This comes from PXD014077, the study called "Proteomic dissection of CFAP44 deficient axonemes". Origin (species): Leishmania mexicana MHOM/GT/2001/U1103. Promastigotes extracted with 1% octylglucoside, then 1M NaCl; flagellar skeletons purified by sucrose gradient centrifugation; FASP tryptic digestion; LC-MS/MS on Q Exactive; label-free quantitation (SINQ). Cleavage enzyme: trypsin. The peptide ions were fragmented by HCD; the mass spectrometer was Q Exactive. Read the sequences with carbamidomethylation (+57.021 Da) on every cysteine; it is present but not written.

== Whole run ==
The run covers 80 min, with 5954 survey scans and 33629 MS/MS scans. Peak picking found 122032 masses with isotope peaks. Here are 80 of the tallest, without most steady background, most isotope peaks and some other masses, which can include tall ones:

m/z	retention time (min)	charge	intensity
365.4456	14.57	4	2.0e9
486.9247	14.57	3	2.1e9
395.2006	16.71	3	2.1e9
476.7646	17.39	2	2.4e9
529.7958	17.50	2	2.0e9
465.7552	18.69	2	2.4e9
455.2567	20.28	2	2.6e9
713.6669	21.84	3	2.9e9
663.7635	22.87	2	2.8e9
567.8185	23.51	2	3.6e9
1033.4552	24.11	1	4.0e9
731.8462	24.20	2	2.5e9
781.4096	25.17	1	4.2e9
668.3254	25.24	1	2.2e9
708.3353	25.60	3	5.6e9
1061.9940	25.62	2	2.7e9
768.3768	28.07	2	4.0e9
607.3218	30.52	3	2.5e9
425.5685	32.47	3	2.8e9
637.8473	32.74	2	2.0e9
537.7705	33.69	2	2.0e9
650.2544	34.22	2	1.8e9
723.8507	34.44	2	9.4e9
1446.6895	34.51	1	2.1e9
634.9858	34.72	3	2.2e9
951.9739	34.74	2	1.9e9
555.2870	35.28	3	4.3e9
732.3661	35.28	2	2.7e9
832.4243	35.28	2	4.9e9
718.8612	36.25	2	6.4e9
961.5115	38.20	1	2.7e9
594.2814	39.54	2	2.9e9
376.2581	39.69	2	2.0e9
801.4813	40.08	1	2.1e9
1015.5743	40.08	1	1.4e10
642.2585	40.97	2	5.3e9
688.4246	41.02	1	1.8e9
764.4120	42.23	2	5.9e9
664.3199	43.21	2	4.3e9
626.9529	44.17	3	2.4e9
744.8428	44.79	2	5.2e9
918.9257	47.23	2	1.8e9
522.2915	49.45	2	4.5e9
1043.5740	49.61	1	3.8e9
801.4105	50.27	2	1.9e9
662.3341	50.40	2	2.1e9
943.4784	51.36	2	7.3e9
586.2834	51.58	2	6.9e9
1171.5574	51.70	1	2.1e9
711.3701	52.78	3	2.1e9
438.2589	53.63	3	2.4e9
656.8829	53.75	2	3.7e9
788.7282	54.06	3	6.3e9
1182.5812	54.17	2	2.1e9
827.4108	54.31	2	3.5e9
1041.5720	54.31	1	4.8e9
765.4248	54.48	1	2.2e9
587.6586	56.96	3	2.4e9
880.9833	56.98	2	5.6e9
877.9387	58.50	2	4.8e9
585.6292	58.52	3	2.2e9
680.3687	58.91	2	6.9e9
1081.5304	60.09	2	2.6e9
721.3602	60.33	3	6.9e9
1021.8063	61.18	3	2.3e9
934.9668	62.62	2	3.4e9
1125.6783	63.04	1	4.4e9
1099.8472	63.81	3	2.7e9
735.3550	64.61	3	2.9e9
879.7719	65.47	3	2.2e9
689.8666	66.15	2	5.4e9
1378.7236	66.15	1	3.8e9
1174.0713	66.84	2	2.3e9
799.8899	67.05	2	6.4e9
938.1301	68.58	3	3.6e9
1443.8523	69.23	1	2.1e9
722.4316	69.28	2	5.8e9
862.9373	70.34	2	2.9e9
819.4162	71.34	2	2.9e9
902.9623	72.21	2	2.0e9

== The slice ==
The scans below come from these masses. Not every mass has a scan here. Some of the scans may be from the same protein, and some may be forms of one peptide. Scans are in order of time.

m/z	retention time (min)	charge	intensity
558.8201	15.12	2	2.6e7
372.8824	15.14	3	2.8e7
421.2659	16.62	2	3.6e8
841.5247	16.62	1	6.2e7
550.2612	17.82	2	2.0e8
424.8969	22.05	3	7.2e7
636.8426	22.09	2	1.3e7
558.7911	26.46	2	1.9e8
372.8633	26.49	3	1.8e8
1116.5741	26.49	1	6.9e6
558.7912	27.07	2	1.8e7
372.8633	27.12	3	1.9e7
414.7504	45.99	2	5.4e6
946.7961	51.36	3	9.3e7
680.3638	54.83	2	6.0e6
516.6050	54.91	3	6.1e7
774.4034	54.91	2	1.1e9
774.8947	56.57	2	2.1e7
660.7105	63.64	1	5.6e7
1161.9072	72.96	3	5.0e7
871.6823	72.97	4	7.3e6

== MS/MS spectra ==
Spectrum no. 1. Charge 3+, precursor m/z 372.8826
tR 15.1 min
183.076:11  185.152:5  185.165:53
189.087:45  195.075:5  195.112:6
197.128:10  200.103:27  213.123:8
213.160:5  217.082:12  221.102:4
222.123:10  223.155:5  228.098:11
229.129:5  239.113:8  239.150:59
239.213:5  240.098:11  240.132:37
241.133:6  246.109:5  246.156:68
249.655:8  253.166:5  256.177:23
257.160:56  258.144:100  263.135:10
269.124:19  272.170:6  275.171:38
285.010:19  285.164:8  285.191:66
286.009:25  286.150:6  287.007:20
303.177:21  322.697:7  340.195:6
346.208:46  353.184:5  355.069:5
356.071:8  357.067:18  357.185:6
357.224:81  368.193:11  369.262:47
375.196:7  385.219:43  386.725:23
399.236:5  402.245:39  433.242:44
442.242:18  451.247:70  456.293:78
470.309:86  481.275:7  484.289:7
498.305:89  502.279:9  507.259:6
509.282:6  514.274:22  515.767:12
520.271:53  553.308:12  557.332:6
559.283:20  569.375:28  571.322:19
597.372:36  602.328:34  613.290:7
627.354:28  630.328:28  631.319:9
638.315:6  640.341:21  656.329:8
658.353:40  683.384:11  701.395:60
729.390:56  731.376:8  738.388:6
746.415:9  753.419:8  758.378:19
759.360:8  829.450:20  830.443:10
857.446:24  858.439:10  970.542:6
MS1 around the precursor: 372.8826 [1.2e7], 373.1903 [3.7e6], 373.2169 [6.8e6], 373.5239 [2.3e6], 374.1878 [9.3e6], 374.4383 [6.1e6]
Best candidate: LVREVSSAQK (very strong)
Ion assignments: a2 185.165, b2 213.160, int(SSA-18) 228.098, int(SSA) 246.109, b4(2+) 249.655, y2-18 257.160, y2-17 258.144, y2 275.171, y3 346.208, b3 369.262, int(VRE) 385.219, y4 433.242, a4 470.309, b4-17 481.275, int(VREV) 484.289, b4 498.305, y9(2+) 502.279, y5 520.271, a5 569.375, b5 597.372, b7-18 753.419, b9 970.542

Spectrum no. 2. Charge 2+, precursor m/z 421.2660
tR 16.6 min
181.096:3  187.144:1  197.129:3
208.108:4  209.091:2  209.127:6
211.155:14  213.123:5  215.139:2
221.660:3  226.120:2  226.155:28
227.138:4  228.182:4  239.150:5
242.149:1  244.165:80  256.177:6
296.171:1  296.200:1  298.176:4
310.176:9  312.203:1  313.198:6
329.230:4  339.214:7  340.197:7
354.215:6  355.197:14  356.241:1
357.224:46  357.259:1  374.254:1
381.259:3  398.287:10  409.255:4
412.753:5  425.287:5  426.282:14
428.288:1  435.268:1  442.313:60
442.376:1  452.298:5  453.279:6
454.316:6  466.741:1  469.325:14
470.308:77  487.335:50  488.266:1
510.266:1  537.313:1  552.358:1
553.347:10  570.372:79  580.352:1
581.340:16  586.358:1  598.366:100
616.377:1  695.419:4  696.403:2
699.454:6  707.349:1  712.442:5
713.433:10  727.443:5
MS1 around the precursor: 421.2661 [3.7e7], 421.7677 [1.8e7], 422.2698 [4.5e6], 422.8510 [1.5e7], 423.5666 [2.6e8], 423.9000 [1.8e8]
Best candidate: RVTIQPK (very strong)
Ion assignments: int(TI-28) 187.144, int(TI-18) 197.129, int(TI) 215.139, int(QP) 226.120, y2-18 226.155, y2-17 227.138, a2 228.182, b2-17 239.150, int(IQ) 242.149, y2 244.165, b2 256.177, a3 329.230, b3-18 339.214, b3-17 340.197, y3-18 354.215, y3-17 355.197, b3 357.224, precursor-17(2+) 412.753, a4 442.313, b4-18 452.298, b4-17 453.279, b4 470.308, a5 570.372, b5-18 580.352, b5-17 581.340, y5 586.358, b5 598.366, b6 695.419

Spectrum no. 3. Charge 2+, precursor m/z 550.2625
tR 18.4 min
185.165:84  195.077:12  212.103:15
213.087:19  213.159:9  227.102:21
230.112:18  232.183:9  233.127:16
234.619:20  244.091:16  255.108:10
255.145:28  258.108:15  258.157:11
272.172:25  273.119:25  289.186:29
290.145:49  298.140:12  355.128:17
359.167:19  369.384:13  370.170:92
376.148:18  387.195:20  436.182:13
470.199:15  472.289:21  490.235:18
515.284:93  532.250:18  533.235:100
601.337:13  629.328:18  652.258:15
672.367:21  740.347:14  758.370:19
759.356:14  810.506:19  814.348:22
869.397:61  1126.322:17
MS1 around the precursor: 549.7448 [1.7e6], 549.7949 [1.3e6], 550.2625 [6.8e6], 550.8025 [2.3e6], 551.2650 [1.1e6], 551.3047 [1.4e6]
Best candidate: no peptide assigned

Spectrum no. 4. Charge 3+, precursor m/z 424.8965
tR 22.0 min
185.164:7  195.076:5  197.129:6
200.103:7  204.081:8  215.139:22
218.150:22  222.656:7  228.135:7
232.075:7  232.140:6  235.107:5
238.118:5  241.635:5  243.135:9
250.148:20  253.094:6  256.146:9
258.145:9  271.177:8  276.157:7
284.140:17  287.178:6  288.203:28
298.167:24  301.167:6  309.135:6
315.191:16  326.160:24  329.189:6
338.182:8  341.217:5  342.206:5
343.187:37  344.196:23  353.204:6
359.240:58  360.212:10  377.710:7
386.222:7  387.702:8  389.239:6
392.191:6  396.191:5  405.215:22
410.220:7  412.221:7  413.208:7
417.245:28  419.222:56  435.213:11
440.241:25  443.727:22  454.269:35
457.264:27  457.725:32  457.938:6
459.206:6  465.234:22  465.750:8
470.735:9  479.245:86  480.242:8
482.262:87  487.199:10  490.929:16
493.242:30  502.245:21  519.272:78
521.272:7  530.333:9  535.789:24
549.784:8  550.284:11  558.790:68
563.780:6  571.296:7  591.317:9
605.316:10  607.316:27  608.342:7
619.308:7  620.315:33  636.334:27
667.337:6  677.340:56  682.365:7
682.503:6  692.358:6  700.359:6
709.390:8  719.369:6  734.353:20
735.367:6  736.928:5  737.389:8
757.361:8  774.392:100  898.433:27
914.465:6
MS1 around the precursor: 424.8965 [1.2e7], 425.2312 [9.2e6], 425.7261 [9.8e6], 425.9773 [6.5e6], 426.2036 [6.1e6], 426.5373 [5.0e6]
Best candidate: RWRPGTCAIR (very strong)
Ion assignments: int(CA-28) 204.081, int(CA) 232.075, b3-17(2+) 241.635, b3(2+) 250.148, y2-17 271.177, y2 288.203, a2 315.191, b2-17 326.160, b2 343.187, y3 359.240, b6(2+) 377.710, y7(2+) 387.702, precursor-17(3+) 419.222, int(WRP) 440.241, b7(2+) 457.725, y8(2+) 465.750, b3-17 482.262, int(PGTCA) 487.199, b8(2+) 493.242, y4-17 502.245, y4 519.272, b9(2+) 549.784, y9(2+) 558.790, y5 620.315, b5-17 636.334, y6 677.340, b6-17 737.389, y7-17 757.361, y7 774.392

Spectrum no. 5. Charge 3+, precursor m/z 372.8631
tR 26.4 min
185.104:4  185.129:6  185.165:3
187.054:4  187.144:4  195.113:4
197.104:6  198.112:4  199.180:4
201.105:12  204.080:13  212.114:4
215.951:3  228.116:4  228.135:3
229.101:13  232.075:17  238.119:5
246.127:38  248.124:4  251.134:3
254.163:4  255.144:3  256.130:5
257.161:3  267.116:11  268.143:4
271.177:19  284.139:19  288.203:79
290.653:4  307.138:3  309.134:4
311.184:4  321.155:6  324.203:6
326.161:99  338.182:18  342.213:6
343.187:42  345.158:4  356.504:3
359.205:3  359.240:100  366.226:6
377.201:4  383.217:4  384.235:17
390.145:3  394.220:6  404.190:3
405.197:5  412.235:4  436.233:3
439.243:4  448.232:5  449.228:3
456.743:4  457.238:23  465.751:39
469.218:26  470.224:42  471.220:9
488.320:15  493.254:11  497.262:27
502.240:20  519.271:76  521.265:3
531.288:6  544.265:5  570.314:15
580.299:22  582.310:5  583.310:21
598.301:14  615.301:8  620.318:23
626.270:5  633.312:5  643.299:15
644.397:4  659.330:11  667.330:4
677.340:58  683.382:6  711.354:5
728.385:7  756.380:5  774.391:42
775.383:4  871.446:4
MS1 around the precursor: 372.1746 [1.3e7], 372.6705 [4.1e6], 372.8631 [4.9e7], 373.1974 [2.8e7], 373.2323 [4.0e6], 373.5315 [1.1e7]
Against scan 4, this peptide measures about 156.10 Da lighter. Shared peaks include that scan's y2, y3, y4, y5, y6, y7 and y8(2+).
Best candidate: WRPGTCAIR (very strong)
Ion assignments: int(AI) 185.129, int(CA-28) 204.080, int(CA) 232.075, int(PGT-18) 238.119, int(RP) 254.163, int(PGT) 256.130, y2-17 271.177, y2 288.203, b5-18(2+) 290.653, int(RPG) 311.184, b2-17 326.161, y3-17 342.213, b2 343.187, int(CAI) 345.158, y3 359.240, int(GTCA) 390.145, y8-18(2+) 456.743, y8-17(2+) 457.238, y8(2+) 465.751, b4 497.262, y4-17 502.240, y4 519.271, b5-18 580.299, y5 620.318, y6-18 659.330, y6 677.340, y7-18 756.380, y7 774.391

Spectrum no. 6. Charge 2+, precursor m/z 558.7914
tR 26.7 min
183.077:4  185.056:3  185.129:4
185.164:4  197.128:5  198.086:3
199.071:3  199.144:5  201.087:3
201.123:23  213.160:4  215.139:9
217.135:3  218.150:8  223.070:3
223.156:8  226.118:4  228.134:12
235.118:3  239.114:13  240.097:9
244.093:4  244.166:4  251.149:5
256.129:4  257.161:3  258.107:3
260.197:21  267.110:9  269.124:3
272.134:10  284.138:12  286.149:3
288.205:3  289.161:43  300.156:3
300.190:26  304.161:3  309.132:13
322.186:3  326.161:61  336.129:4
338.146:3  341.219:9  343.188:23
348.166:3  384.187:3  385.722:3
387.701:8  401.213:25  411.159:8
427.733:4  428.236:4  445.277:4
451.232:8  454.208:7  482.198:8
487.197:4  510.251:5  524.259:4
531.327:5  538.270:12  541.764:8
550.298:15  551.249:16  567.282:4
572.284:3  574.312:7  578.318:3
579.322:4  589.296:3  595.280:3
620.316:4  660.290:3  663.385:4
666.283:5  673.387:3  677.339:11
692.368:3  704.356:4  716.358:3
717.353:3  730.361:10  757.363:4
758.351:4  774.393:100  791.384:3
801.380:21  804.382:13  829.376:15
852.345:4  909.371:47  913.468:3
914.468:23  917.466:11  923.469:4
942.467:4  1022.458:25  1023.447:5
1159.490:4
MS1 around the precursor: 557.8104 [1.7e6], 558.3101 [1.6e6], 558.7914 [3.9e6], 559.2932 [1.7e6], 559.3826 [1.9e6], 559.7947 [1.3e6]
The same neutral mass as scan 5, at another charge and at about the same time. Shared peaks include scan 5's b2, y2, y5, y6 and y7.
Best candidate: WRPGTCAIR (very strong)
Ion assignments: int(PGT) 256.129, y2 288.205, b2-17 326.161, b2 343.188, y7(2+) 387.701, int(PGTCA) 487.197, y5 620.316, y6 677.339, y7-17 757.363, b6 758.351, y7 774.393, a7 801.380, b7 829.376, y8-17 913.468, a8 914.468, b8 942.467

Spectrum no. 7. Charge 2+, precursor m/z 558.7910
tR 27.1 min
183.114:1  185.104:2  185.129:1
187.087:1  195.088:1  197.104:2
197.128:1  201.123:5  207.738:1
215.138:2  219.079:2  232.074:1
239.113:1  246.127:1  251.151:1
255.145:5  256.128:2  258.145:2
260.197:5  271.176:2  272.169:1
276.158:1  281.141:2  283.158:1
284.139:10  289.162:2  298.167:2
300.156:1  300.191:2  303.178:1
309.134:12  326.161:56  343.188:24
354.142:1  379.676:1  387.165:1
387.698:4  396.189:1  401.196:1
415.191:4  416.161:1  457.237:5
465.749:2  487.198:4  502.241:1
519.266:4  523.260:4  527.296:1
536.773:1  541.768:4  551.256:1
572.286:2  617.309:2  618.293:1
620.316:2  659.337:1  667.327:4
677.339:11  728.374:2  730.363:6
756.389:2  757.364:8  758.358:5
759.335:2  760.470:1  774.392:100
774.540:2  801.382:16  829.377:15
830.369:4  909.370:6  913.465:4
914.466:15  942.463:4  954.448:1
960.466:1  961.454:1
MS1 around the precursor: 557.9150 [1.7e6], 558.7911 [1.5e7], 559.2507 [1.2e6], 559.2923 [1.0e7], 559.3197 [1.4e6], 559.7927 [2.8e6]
Same neutral mass as scan 5, in a different charge state. Recurring here: scan 5's b2, y4, y5, y6, y7 and y8(2+).
Best candidate: WRPGTCAIR (very strong)
Ion assignments: int(AI) 185.129, int(CA) 232.074, int(PGT) 256.128, y2-17 271.176, b2-17 326.161, b2 343.188, b6(2+) 379.676, y7(2+) 387.698, b7(2+) 415.191, int(PGTC) 416.161, y8-17(2+) 457.237, y8(2+) 465.749, int(PGTCA) 487.198, y4-17 502.241, y4 519.266, y5 620.316, y6-18 659.337, y6 677.339, y7-18 756.389, y7-17 757.364, y7 774.392, a7 801.382, b7 829.377, y8-17 913.465, a8 914.466, b8 942.463

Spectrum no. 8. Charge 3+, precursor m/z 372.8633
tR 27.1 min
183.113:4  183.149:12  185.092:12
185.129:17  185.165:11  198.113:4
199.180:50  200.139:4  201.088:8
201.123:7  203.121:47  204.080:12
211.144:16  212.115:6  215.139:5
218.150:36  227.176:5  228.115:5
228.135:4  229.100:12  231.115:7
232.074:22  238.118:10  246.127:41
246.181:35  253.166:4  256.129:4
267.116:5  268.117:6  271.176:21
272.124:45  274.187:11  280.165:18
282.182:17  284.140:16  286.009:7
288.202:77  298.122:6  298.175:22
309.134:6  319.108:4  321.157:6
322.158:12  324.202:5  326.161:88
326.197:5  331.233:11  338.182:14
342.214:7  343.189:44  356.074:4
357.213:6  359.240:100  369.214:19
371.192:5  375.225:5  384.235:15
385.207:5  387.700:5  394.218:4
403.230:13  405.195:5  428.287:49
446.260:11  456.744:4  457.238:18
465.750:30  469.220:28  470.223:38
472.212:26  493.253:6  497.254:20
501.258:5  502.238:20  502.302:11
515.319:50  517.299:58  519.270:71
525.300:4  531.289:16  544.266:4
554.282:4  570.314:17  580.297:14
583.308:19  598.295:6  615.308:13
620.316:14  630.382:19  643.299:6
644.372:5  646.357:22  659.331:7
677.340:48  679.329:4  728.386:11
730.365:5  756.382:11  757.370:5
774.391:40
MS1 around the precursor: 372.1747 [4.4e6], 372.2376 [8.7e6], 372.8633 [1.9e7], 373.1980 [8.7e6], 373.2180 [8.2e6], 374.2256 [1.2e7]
The same neutral mass as scan 6, at another charge and at about the same time. Shared peaks include scan 6's b2, y2, y5, y6, y7 and y7(2+).
Best candidate: WRPGTCAIR (very strong)
Ion assignments: int(PGT-18) 238.118, int(PGT) 256.129, y2-17 271.176, y2 288.202, int(GTC) 319.108, b2-17 326.161, y3-17 342.214, b2 343.189, y3 359.240, y7(2+) 387.700, y8-18(2+) 456.744, y8-17(2+) 457.238, y8(2+) 465.750, y4-18 501.258, y4-17 502.238, y4 519.270, b5-18 580.297, y5 620.316, y6-18 659.331, y6 677.340, y7-18 756.382, y7-17 757.370, y7 774.391

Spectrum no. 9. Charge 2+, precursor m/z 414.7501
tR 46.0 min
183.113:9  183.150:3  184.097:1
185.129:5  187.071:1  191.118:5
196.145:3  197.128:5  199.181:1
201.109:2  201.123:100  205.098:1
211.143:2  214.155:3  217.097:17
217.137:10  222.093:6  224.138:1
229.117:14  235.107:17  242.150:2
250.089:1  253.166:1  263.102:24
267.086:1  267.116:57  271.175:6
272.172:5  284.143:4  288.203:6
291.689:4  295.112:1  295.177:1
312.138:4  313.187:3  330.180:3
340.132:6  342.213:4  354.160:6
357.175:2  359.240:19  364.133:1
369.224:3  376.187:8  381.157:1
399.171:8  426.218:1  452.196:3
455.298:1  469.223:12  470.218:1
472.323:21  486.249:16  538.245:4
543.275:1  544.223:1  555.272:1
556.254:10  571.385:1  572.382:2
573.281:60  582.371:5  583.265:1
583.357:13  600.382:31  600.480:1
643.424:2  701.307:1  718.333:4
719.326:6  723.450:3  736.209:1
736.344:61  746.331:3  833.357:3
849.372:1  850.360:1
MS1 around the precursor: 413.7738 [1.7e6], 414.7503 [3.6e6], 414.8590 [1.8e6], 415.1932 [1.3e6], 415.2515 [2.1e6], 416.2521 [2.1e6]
Best candidate: DLQLALR (weak); or DIQLALR (weak)
Mass alone cannot separate the I and L versions.
Ion assignments for the leading candidate: a2 201.123, b2 229.117, y2-17 271.175, y2 288.203, int(QLA) 313.187, y3-17 342.213, b3 357.175, y3 359.240, y4-17 455.298, y4 472.323, y5-17 583.357, y5 600.382

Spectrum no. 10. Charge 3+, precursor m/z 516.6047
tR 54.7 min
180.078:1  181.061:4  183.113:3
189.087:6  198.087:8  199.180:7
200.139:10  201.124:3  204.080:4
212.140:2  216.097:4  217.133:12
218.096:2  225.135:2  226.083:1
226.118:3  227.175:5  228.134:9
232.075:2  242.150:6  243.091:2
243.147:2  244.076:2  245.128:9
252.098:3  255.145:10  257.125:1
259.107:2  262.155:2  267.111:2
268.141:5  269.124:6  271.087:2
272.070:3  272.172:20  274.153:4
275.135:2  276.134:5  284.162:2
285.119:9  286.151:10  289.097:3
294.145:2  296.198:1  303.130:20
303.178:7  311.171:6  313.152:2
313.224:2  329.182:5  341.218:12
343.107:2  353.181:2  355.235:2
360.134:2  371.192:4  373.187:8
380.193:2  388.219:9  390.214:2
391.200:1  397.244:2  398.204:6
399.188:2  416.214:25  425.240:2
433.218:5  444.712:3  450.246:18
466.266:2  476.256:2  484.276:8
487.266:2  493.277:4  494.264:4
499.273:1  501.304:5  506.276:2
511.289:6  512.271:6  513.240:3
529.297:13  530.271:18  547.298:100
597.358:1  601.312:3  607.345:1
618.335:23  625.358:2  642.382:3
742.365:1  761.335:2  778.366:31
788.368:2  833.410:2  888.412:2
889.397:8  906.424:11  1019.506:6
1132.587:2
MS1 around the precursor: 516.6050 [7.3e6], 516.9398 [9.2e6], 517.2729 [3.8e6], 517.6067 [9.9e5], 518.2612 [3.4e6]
Best candidate: STNLLIQCAPFQR (very strong)
Ion assignments: b2 189.087, int(TN-18) 198.087, int(LL-28) 199.180, int(NL-28) 200.139, int(CA-28) 204.080, int(TN) 216.097, int(PF-28) 217.133, int(LL) 227.175, int(NL) 228.134, int(CA) 232.075, int(IQ) 242.150, int(PF) 245.128, y4(2+) 274.153, a3 275.135, int(FQ) 276.134, b3-18 285.119, y2-17 286.151, int(QC) 289.097, b3 303.130, y2 303.178, int(TNL-18) 311.171, int(TNL) 329.182, int(NLL) 341.218, int(LIQ) 355.235, int(QCA) 360.134, int(PFQ) 373.187, a4 388.219, b4-18 398.204, b4-17 399.188, b4 416.214, y3-17 433.218, y3 450.246, a5 501.304, b5-18 511.289, b5-17 512.271, b5 529.297, y4-17 530.271, y4 547.298, y5-17 601.312, y5 618.335, b6-17 625.358, b6 642.382, y6-17 761.335, y6 778.366, y7-17 889.397, y7 906.424, y8 1019.506, y9 1132.587

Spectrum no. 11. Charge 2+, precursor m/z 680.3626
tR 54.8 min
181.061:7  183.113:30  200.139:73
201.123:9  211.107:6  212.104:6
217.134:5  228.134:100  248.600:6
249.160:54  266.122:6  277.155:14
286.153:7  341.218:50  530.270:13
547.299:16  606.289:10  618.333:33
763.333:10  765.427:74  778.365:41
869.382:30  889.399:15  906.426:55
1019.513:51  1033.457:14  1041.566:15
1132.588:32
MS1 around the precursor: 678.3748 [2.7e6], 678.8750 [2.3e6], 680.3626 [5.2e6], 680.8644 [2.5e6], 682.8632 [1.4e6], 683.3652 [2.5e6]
Against scan 10, this peptide measures about 188.08 Da lighter. Shared peaks include that scan's y4, y5, y6, y7, y8 and y9. Moved by the same mass: scan 10's b4 to 228.134 (b2 here), b5 to 341.218 (b3 here).
Best candidate: NLLIQCAPFQR (very strong)
Ion assignments: a2 200.139, b2-17 211.107, b2 228.134, y2-17 286.153, b3 341.218, y4-17 530.270, y4 547.299, y5 618.333, y6 778.365, y7-17 889.399, y7 906.426, y8 1019.513, y9 1132.588

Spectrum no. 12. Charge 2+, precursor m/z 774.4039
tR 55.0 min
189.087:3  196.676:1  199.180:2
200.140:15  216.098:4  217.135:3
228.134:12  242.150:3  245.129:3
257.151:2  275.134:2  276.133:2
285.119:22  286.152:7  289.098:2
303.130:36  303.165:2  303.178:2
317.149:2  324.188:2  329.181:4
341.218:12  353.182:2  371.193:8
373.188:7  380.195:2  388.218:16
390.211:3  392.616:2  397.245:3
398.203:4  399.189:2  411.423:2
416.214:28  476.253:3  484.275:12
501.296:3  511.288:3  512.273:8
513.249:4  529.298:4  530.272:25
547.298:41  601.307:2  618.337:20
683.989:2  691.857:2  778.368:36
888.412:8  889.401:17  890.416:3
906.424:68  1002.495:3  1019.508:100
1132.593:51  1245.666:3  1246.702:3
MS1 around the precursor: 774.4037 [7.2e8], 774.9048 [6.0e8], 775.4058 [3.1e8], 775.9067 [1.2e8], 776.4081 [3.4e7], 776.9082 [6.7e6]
The same neutral mass as scan 10, in a different charge state and at about the same time. Shared peaks include that scan's b5, y2, y4, y5, y6, y7, y8 and y9.
Best candidate: STNLLIQCAPFQR (very strong)
Ion assignments: b2 189.087, int(NL-28) 200.140, int(TN) 216.098, int(PF-28) 217.135, int(NL) 228.134, int(IQ) 242.150, int(PF) 245.129, a3 275.134, int(FQ) 276.133, b3-18 285.119, y2-17 286.152, int(QC) 289.098, b3 303.130, y2 303.178, int(TNL) 329.181, int(NLL) 341.218, int(PFQ) 373.188, a4 388.218, b4-18 398.203, b4-17 399.189, b4 416.214, b5-18 511.288, b5-17 512.273, b5 529.298, y4-17 530.272, y4 547.298, y5-17 601.307, y5 618.337, y6 778.368, y7-17 889.401, y7 906.424, y8 1019.508, y9 1132.593, y10 1245.666

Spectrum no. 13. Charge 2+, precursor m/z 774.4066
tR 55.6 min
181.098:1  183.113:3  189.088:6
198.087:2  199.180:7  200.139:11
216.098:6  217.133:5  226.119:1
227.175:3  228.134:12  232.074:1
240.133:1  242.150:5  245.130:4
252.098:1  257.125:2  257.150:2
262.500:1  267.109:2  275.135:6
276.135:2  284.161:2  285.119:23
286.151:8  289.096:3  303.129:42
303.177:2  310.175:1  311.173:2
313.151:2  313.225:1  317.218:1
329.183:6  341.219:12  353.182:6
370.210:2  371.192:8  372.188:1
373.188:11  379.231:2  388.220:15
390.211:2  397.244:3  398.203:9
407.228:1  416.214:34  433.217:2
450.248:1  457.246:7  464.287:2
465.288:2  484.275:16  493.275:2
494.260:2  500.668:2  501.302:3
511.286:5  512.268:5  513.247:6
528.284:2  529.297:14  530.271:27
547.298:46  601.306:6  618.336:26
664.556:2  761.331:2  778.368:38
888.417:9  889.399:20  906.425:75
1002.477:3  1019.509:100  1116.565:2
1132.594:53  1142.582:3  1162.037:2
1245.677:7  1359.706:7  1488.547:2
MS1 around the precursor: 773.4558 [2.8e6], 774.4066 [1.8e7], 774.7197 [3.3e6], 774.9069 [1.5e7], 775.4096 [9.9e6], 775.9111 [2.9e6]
Same precursor as scan 12. Shared peaks include that scan's y2, y4, y5, y6, y7, y8, y9 and y10.
Best candidate: STNLLIQCAPFQR (very strong)
Ion assignments: b2 189.088, int(TN-18) 198.087, int(LL-28) 199.180, int(NL-28) 200.139, int(TN) 216.098, int(PF-28) 217.133, int(LL) 227.175, int(NL) 228.134, int(CA) 232.074, int(IQ) 242.150, int(PF) 245.130, a3 275.135, int(FQ) 276.135, b3-18 285.119, y2-17 286.151, int(QC) 289.096, b3 303.129, y2 303.177, int(TNL-18) 311.173, int(TNL) 329.183, int(NLL) 341.219, int(PFQ) 373.188, a4 388.220, b4-18 398.203, b4 416.214, y3-17 433.217, y3 450.248, a5 501.302, b5-18 511.286, b5-17 512.268, b5 529.297, y4-17 530.271, y4 547.298, y5-17 601.306, y5 618.336, y6 778.368, y7-17 889.399, y7 906.425, y8-17 1002.477, y8 1019.509, y9 1132.594, y10 1245.677

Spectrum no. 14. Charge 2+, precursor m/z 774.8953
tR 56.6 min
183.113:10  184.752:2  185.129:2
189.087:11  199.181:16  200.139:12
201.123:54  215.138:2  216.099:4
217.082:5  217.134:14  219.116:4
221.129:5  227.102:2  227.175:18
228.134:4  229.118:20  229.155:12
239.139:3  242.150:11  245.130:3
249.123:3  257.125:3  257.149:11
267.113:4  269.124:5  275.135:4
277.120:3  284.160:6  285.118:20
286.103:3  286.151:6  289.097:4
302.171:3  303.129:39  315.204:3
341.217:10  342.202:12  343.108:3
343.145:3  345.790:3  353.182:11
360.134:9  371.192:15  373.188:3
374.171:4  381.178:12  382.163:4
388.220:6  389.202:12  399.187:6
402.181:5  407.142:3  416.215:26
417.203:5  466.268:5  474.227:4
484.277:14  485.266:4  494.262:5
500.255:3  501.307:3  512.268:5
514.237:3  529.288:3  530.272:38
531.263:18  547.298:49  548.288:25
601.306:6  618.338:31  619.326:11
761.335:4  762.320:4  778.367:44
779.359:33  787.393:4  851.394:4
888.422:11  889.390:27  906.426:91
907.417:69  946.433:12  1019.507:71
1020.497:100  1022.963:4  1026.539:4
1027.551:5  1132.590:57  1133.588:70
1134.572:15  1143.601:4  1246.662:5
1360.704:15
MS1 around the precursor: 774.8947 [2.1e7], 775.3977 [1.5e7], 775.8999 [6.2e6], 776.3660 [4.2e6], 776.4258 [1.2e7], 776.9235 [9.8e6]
Best candidate: no reliable match

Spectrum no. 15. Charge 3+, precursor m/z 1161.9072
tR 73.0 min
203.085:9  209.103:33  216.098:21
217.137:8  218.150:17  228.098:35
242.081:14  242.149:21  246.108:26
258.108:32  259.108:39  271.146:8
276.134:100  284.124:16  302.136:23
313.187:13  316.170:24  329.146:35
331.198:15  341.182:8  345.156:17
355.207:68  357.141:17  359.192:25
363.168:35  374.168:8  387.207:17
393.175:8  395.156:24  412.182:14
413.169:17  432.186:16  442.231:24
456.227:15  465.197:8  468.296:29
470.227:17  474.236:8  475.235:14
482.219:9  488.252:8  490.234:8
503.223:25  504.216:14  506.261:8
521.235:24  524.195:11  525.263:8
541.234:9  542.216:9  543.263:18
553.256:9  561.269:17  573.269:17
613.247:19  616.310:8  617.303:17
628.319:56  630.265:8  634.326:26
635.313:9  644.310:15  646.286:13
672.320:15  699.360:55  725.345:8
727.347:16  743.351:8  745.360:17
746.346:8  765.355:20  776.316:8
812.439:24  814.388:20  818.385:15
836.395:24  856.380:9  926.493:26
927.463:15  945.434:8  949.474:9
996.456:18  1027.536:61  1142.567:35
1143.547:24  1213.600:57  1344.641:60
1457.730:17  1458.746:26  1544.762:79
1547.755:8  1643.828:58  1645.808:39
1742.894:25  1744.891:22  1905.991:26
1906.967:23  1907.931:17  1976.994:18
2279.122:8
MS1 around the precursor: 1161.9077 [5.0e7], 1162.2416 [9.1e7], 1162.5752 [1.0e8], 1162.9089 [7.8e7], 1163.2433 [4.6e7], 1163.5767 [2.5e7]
Best candidate: FQSSAIMAIQEATEAYVVSLMADTNLACIHAK (very strong)
Ion assignments: int(MA) 203.085, int(HA) 209.103, int(QS) 216.098, y2 218.150, int(SSA-18) 228.098, int(IQ) 242.149, int(SSA) 246.108, int(QE) 258.108, b2-17 259.108, b2 276.134, int(EAT-18) 284.124, int(EAT) 302.136, int(AIQ) 313.187, int(AIM) 316.170, int(QEA) 329.146, b3-18 345.156, y3 355.207, int(SSAI) 359.192, b3 363.168, int(QSSA) 374.168, int(AIMA) 387.207, b4-18 432.186, int(AIQE) 442.231, int(TEAY) 465.197, y4 468.296, int(ACIH) 482.219, b5-18 503.223, b5-17 504.216, b5 521.235, b6-18 616.310, b6-17 617.303, y5 628.319, b6 634.326, y6 699.360, b7 765.355, y7 812.439, b8-18 818.385, b8 836.395, y8 926.493, b9 949.474, y9 1027.536, y10 1142.567, y11 1213.600, y12 1344.641, y13 1457.730, y14 1544.762, y15 1643.828, y16 1742.894, y17 1905.991, y18 1976.994

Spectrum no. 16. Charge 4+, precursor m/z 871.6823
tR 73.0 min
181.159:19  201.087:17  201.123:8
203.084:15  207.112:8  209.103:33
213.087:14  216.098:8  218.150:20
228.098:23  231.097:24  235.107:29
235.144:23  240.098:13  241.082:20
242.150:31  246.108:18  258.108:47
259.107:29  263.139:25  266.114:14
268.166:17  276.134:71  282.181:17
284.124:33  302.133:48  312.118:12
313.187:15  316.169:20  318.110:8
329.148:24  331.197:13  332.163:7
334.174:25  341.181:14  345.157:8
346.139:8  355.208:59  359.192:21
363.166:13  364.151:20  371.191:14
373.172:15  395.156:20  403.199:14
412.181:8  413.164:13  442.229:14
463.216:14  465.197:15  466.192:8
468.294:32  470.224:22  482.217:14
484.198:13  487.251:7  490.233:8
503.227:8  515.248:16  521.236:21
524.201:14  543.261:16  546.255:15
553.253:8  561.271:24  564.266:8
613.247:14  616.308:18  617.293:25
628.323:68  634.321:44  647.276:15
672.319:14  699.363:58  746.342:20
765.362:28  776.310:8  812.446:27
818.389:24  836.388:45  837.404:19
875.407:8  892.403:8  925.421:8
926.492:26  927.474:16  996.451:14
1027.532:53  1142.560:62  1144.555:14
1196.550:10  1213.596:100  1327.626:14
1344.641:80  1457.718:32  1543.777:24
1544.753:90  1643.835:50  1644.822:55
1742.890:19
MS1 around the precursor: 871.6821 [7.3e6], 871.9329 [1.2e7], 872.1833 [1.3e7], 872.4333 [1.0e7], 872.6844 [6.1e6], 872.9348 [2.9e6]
The same neutral mass as scan 15, in a different charge state and at about the same time. The peaks in common include scan 15's y9, y10, y11, y12, y13, y14, y15 and y16.
Best candidate: FQSSAIMAIQEATEAYVVSLMADTNLACIHAK (very strong)
Ion assignments: int(EA) 201.087, y2-17 201.123, int(MA) 203.084, int(AY-28) 207.112, int(HA) 209.103, int(TE-18) 213.087, int(QS) 216.098, y2 218.150, int(SSA-18) 228.098, int(TE) 231.097, int(AY) 235.107, int(YV-28) 235.144, int(QE-18) 240.098, int(IQ) 242.150, int(SSA) 246.108, int(QE) 258.108, b2-17 259.107, int(YV) 263.139, b2 276.134, int(EAT-18) 284.124, int(EAT) 302.133, int(AIQ) 313.187, int(AIM) 316.169, int(MAD) 318.110, int(QEA) 329.148, int(SLM) 332.163, int(AYV) 334.174, b3-18 345.157, b3-17 346.139, y3 355.208, int(SSAI) 359.192, b3 363.166, int(EAY) 364.151, int(IQE) 371.191, int(ATEA) 373.172, int(SAIM) 403.199, int(AIQE) 442.229, int(EAYV) 463.216, int(TEAY) 465.197, y4 468.294, int(ACIH) 482.217, b5-18 503.227, b5 521.236, b6-18 616.308, b6-17 617.293, y5 628.323, b6 634.321, y6 699.363, b7 765.362, y7 812.446, b8-18 818.389, b8 836.388, y8 926.492, y9 1027.532, y10 1142.560, y11 1213.596, y12-17 1327.626, y12 1344.641, y13 1457.718, y14 1544.753, y15 1643.835, y16 1742.890

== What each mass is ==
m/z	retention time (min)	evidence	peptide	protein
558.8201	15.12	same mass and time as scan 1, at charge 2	LVREVSSAQK	Histone H3 (E9AQL5)
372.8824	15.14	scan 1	LVREVSSAQK	Histone H3 (E9AQL5)
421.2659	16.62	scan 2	RVTIQPK	Histone H3 (E9AQL5)
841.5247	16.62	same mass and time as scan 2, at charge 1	RVTIQPK	Histone H3 (E9AQL5)
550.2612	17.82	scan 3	unknown	-
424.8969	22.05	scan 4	RWRPGTCAIR	Histone H3 (E9AQL5)
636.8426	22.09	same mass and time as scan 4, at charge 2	RWRPGTCAIR	Histone H3 (E9AQL5)
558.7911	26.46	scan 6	WRPGTCAIR	Histone H3 (E9AQL5)
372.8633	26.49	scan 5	WRPGTCAIR	Histone H3 (E9AQL5)
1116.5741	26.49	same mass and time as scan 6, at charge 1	WRPGTCAIR	Histone H3 (E9AQL5)
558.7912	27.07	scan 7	WRPGTCAIR	Histone H3 (E9AQL5)
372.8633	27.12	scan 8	WRPGTCAIR	Histone H3 (E9AQL5)
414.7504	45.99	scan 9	DLQLALR (I or L uncertain)	Histone H3 (E9AQL5)
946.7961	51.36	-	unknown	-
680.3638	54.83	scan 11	NLLIQCAPFQR	Histone H3 (E9AQL5)
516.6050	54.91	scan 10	STNLLIQCAPFQR	Histone H3 (E9AQL5)
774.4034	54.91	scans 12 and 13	STNLLIQCAPFQR	Histone H3 (E9AQL5)
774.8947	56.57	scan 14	unknown	-
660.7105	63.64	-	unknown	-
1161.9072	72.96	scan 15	FQSSAIMAIQEATEAYVVSLMADTNLACIHAK	Histone H3 (E9AQL5)
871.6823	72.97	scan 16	FQSSAIMAIQEATEAYVVSLMADTNLACIHAK	Histone H3 (E9AQL5)

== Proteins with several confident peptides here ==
- Scans 1, 2, 4, 5, 6, 7, 8, 9, 10, 11, 12, 13, 15 and 16: 8 peptides of Histone H3 (LMXM_16_0570, E9AQL5). These scans cover residues 35-44, 52-74 and 79-124 of its 130 residues.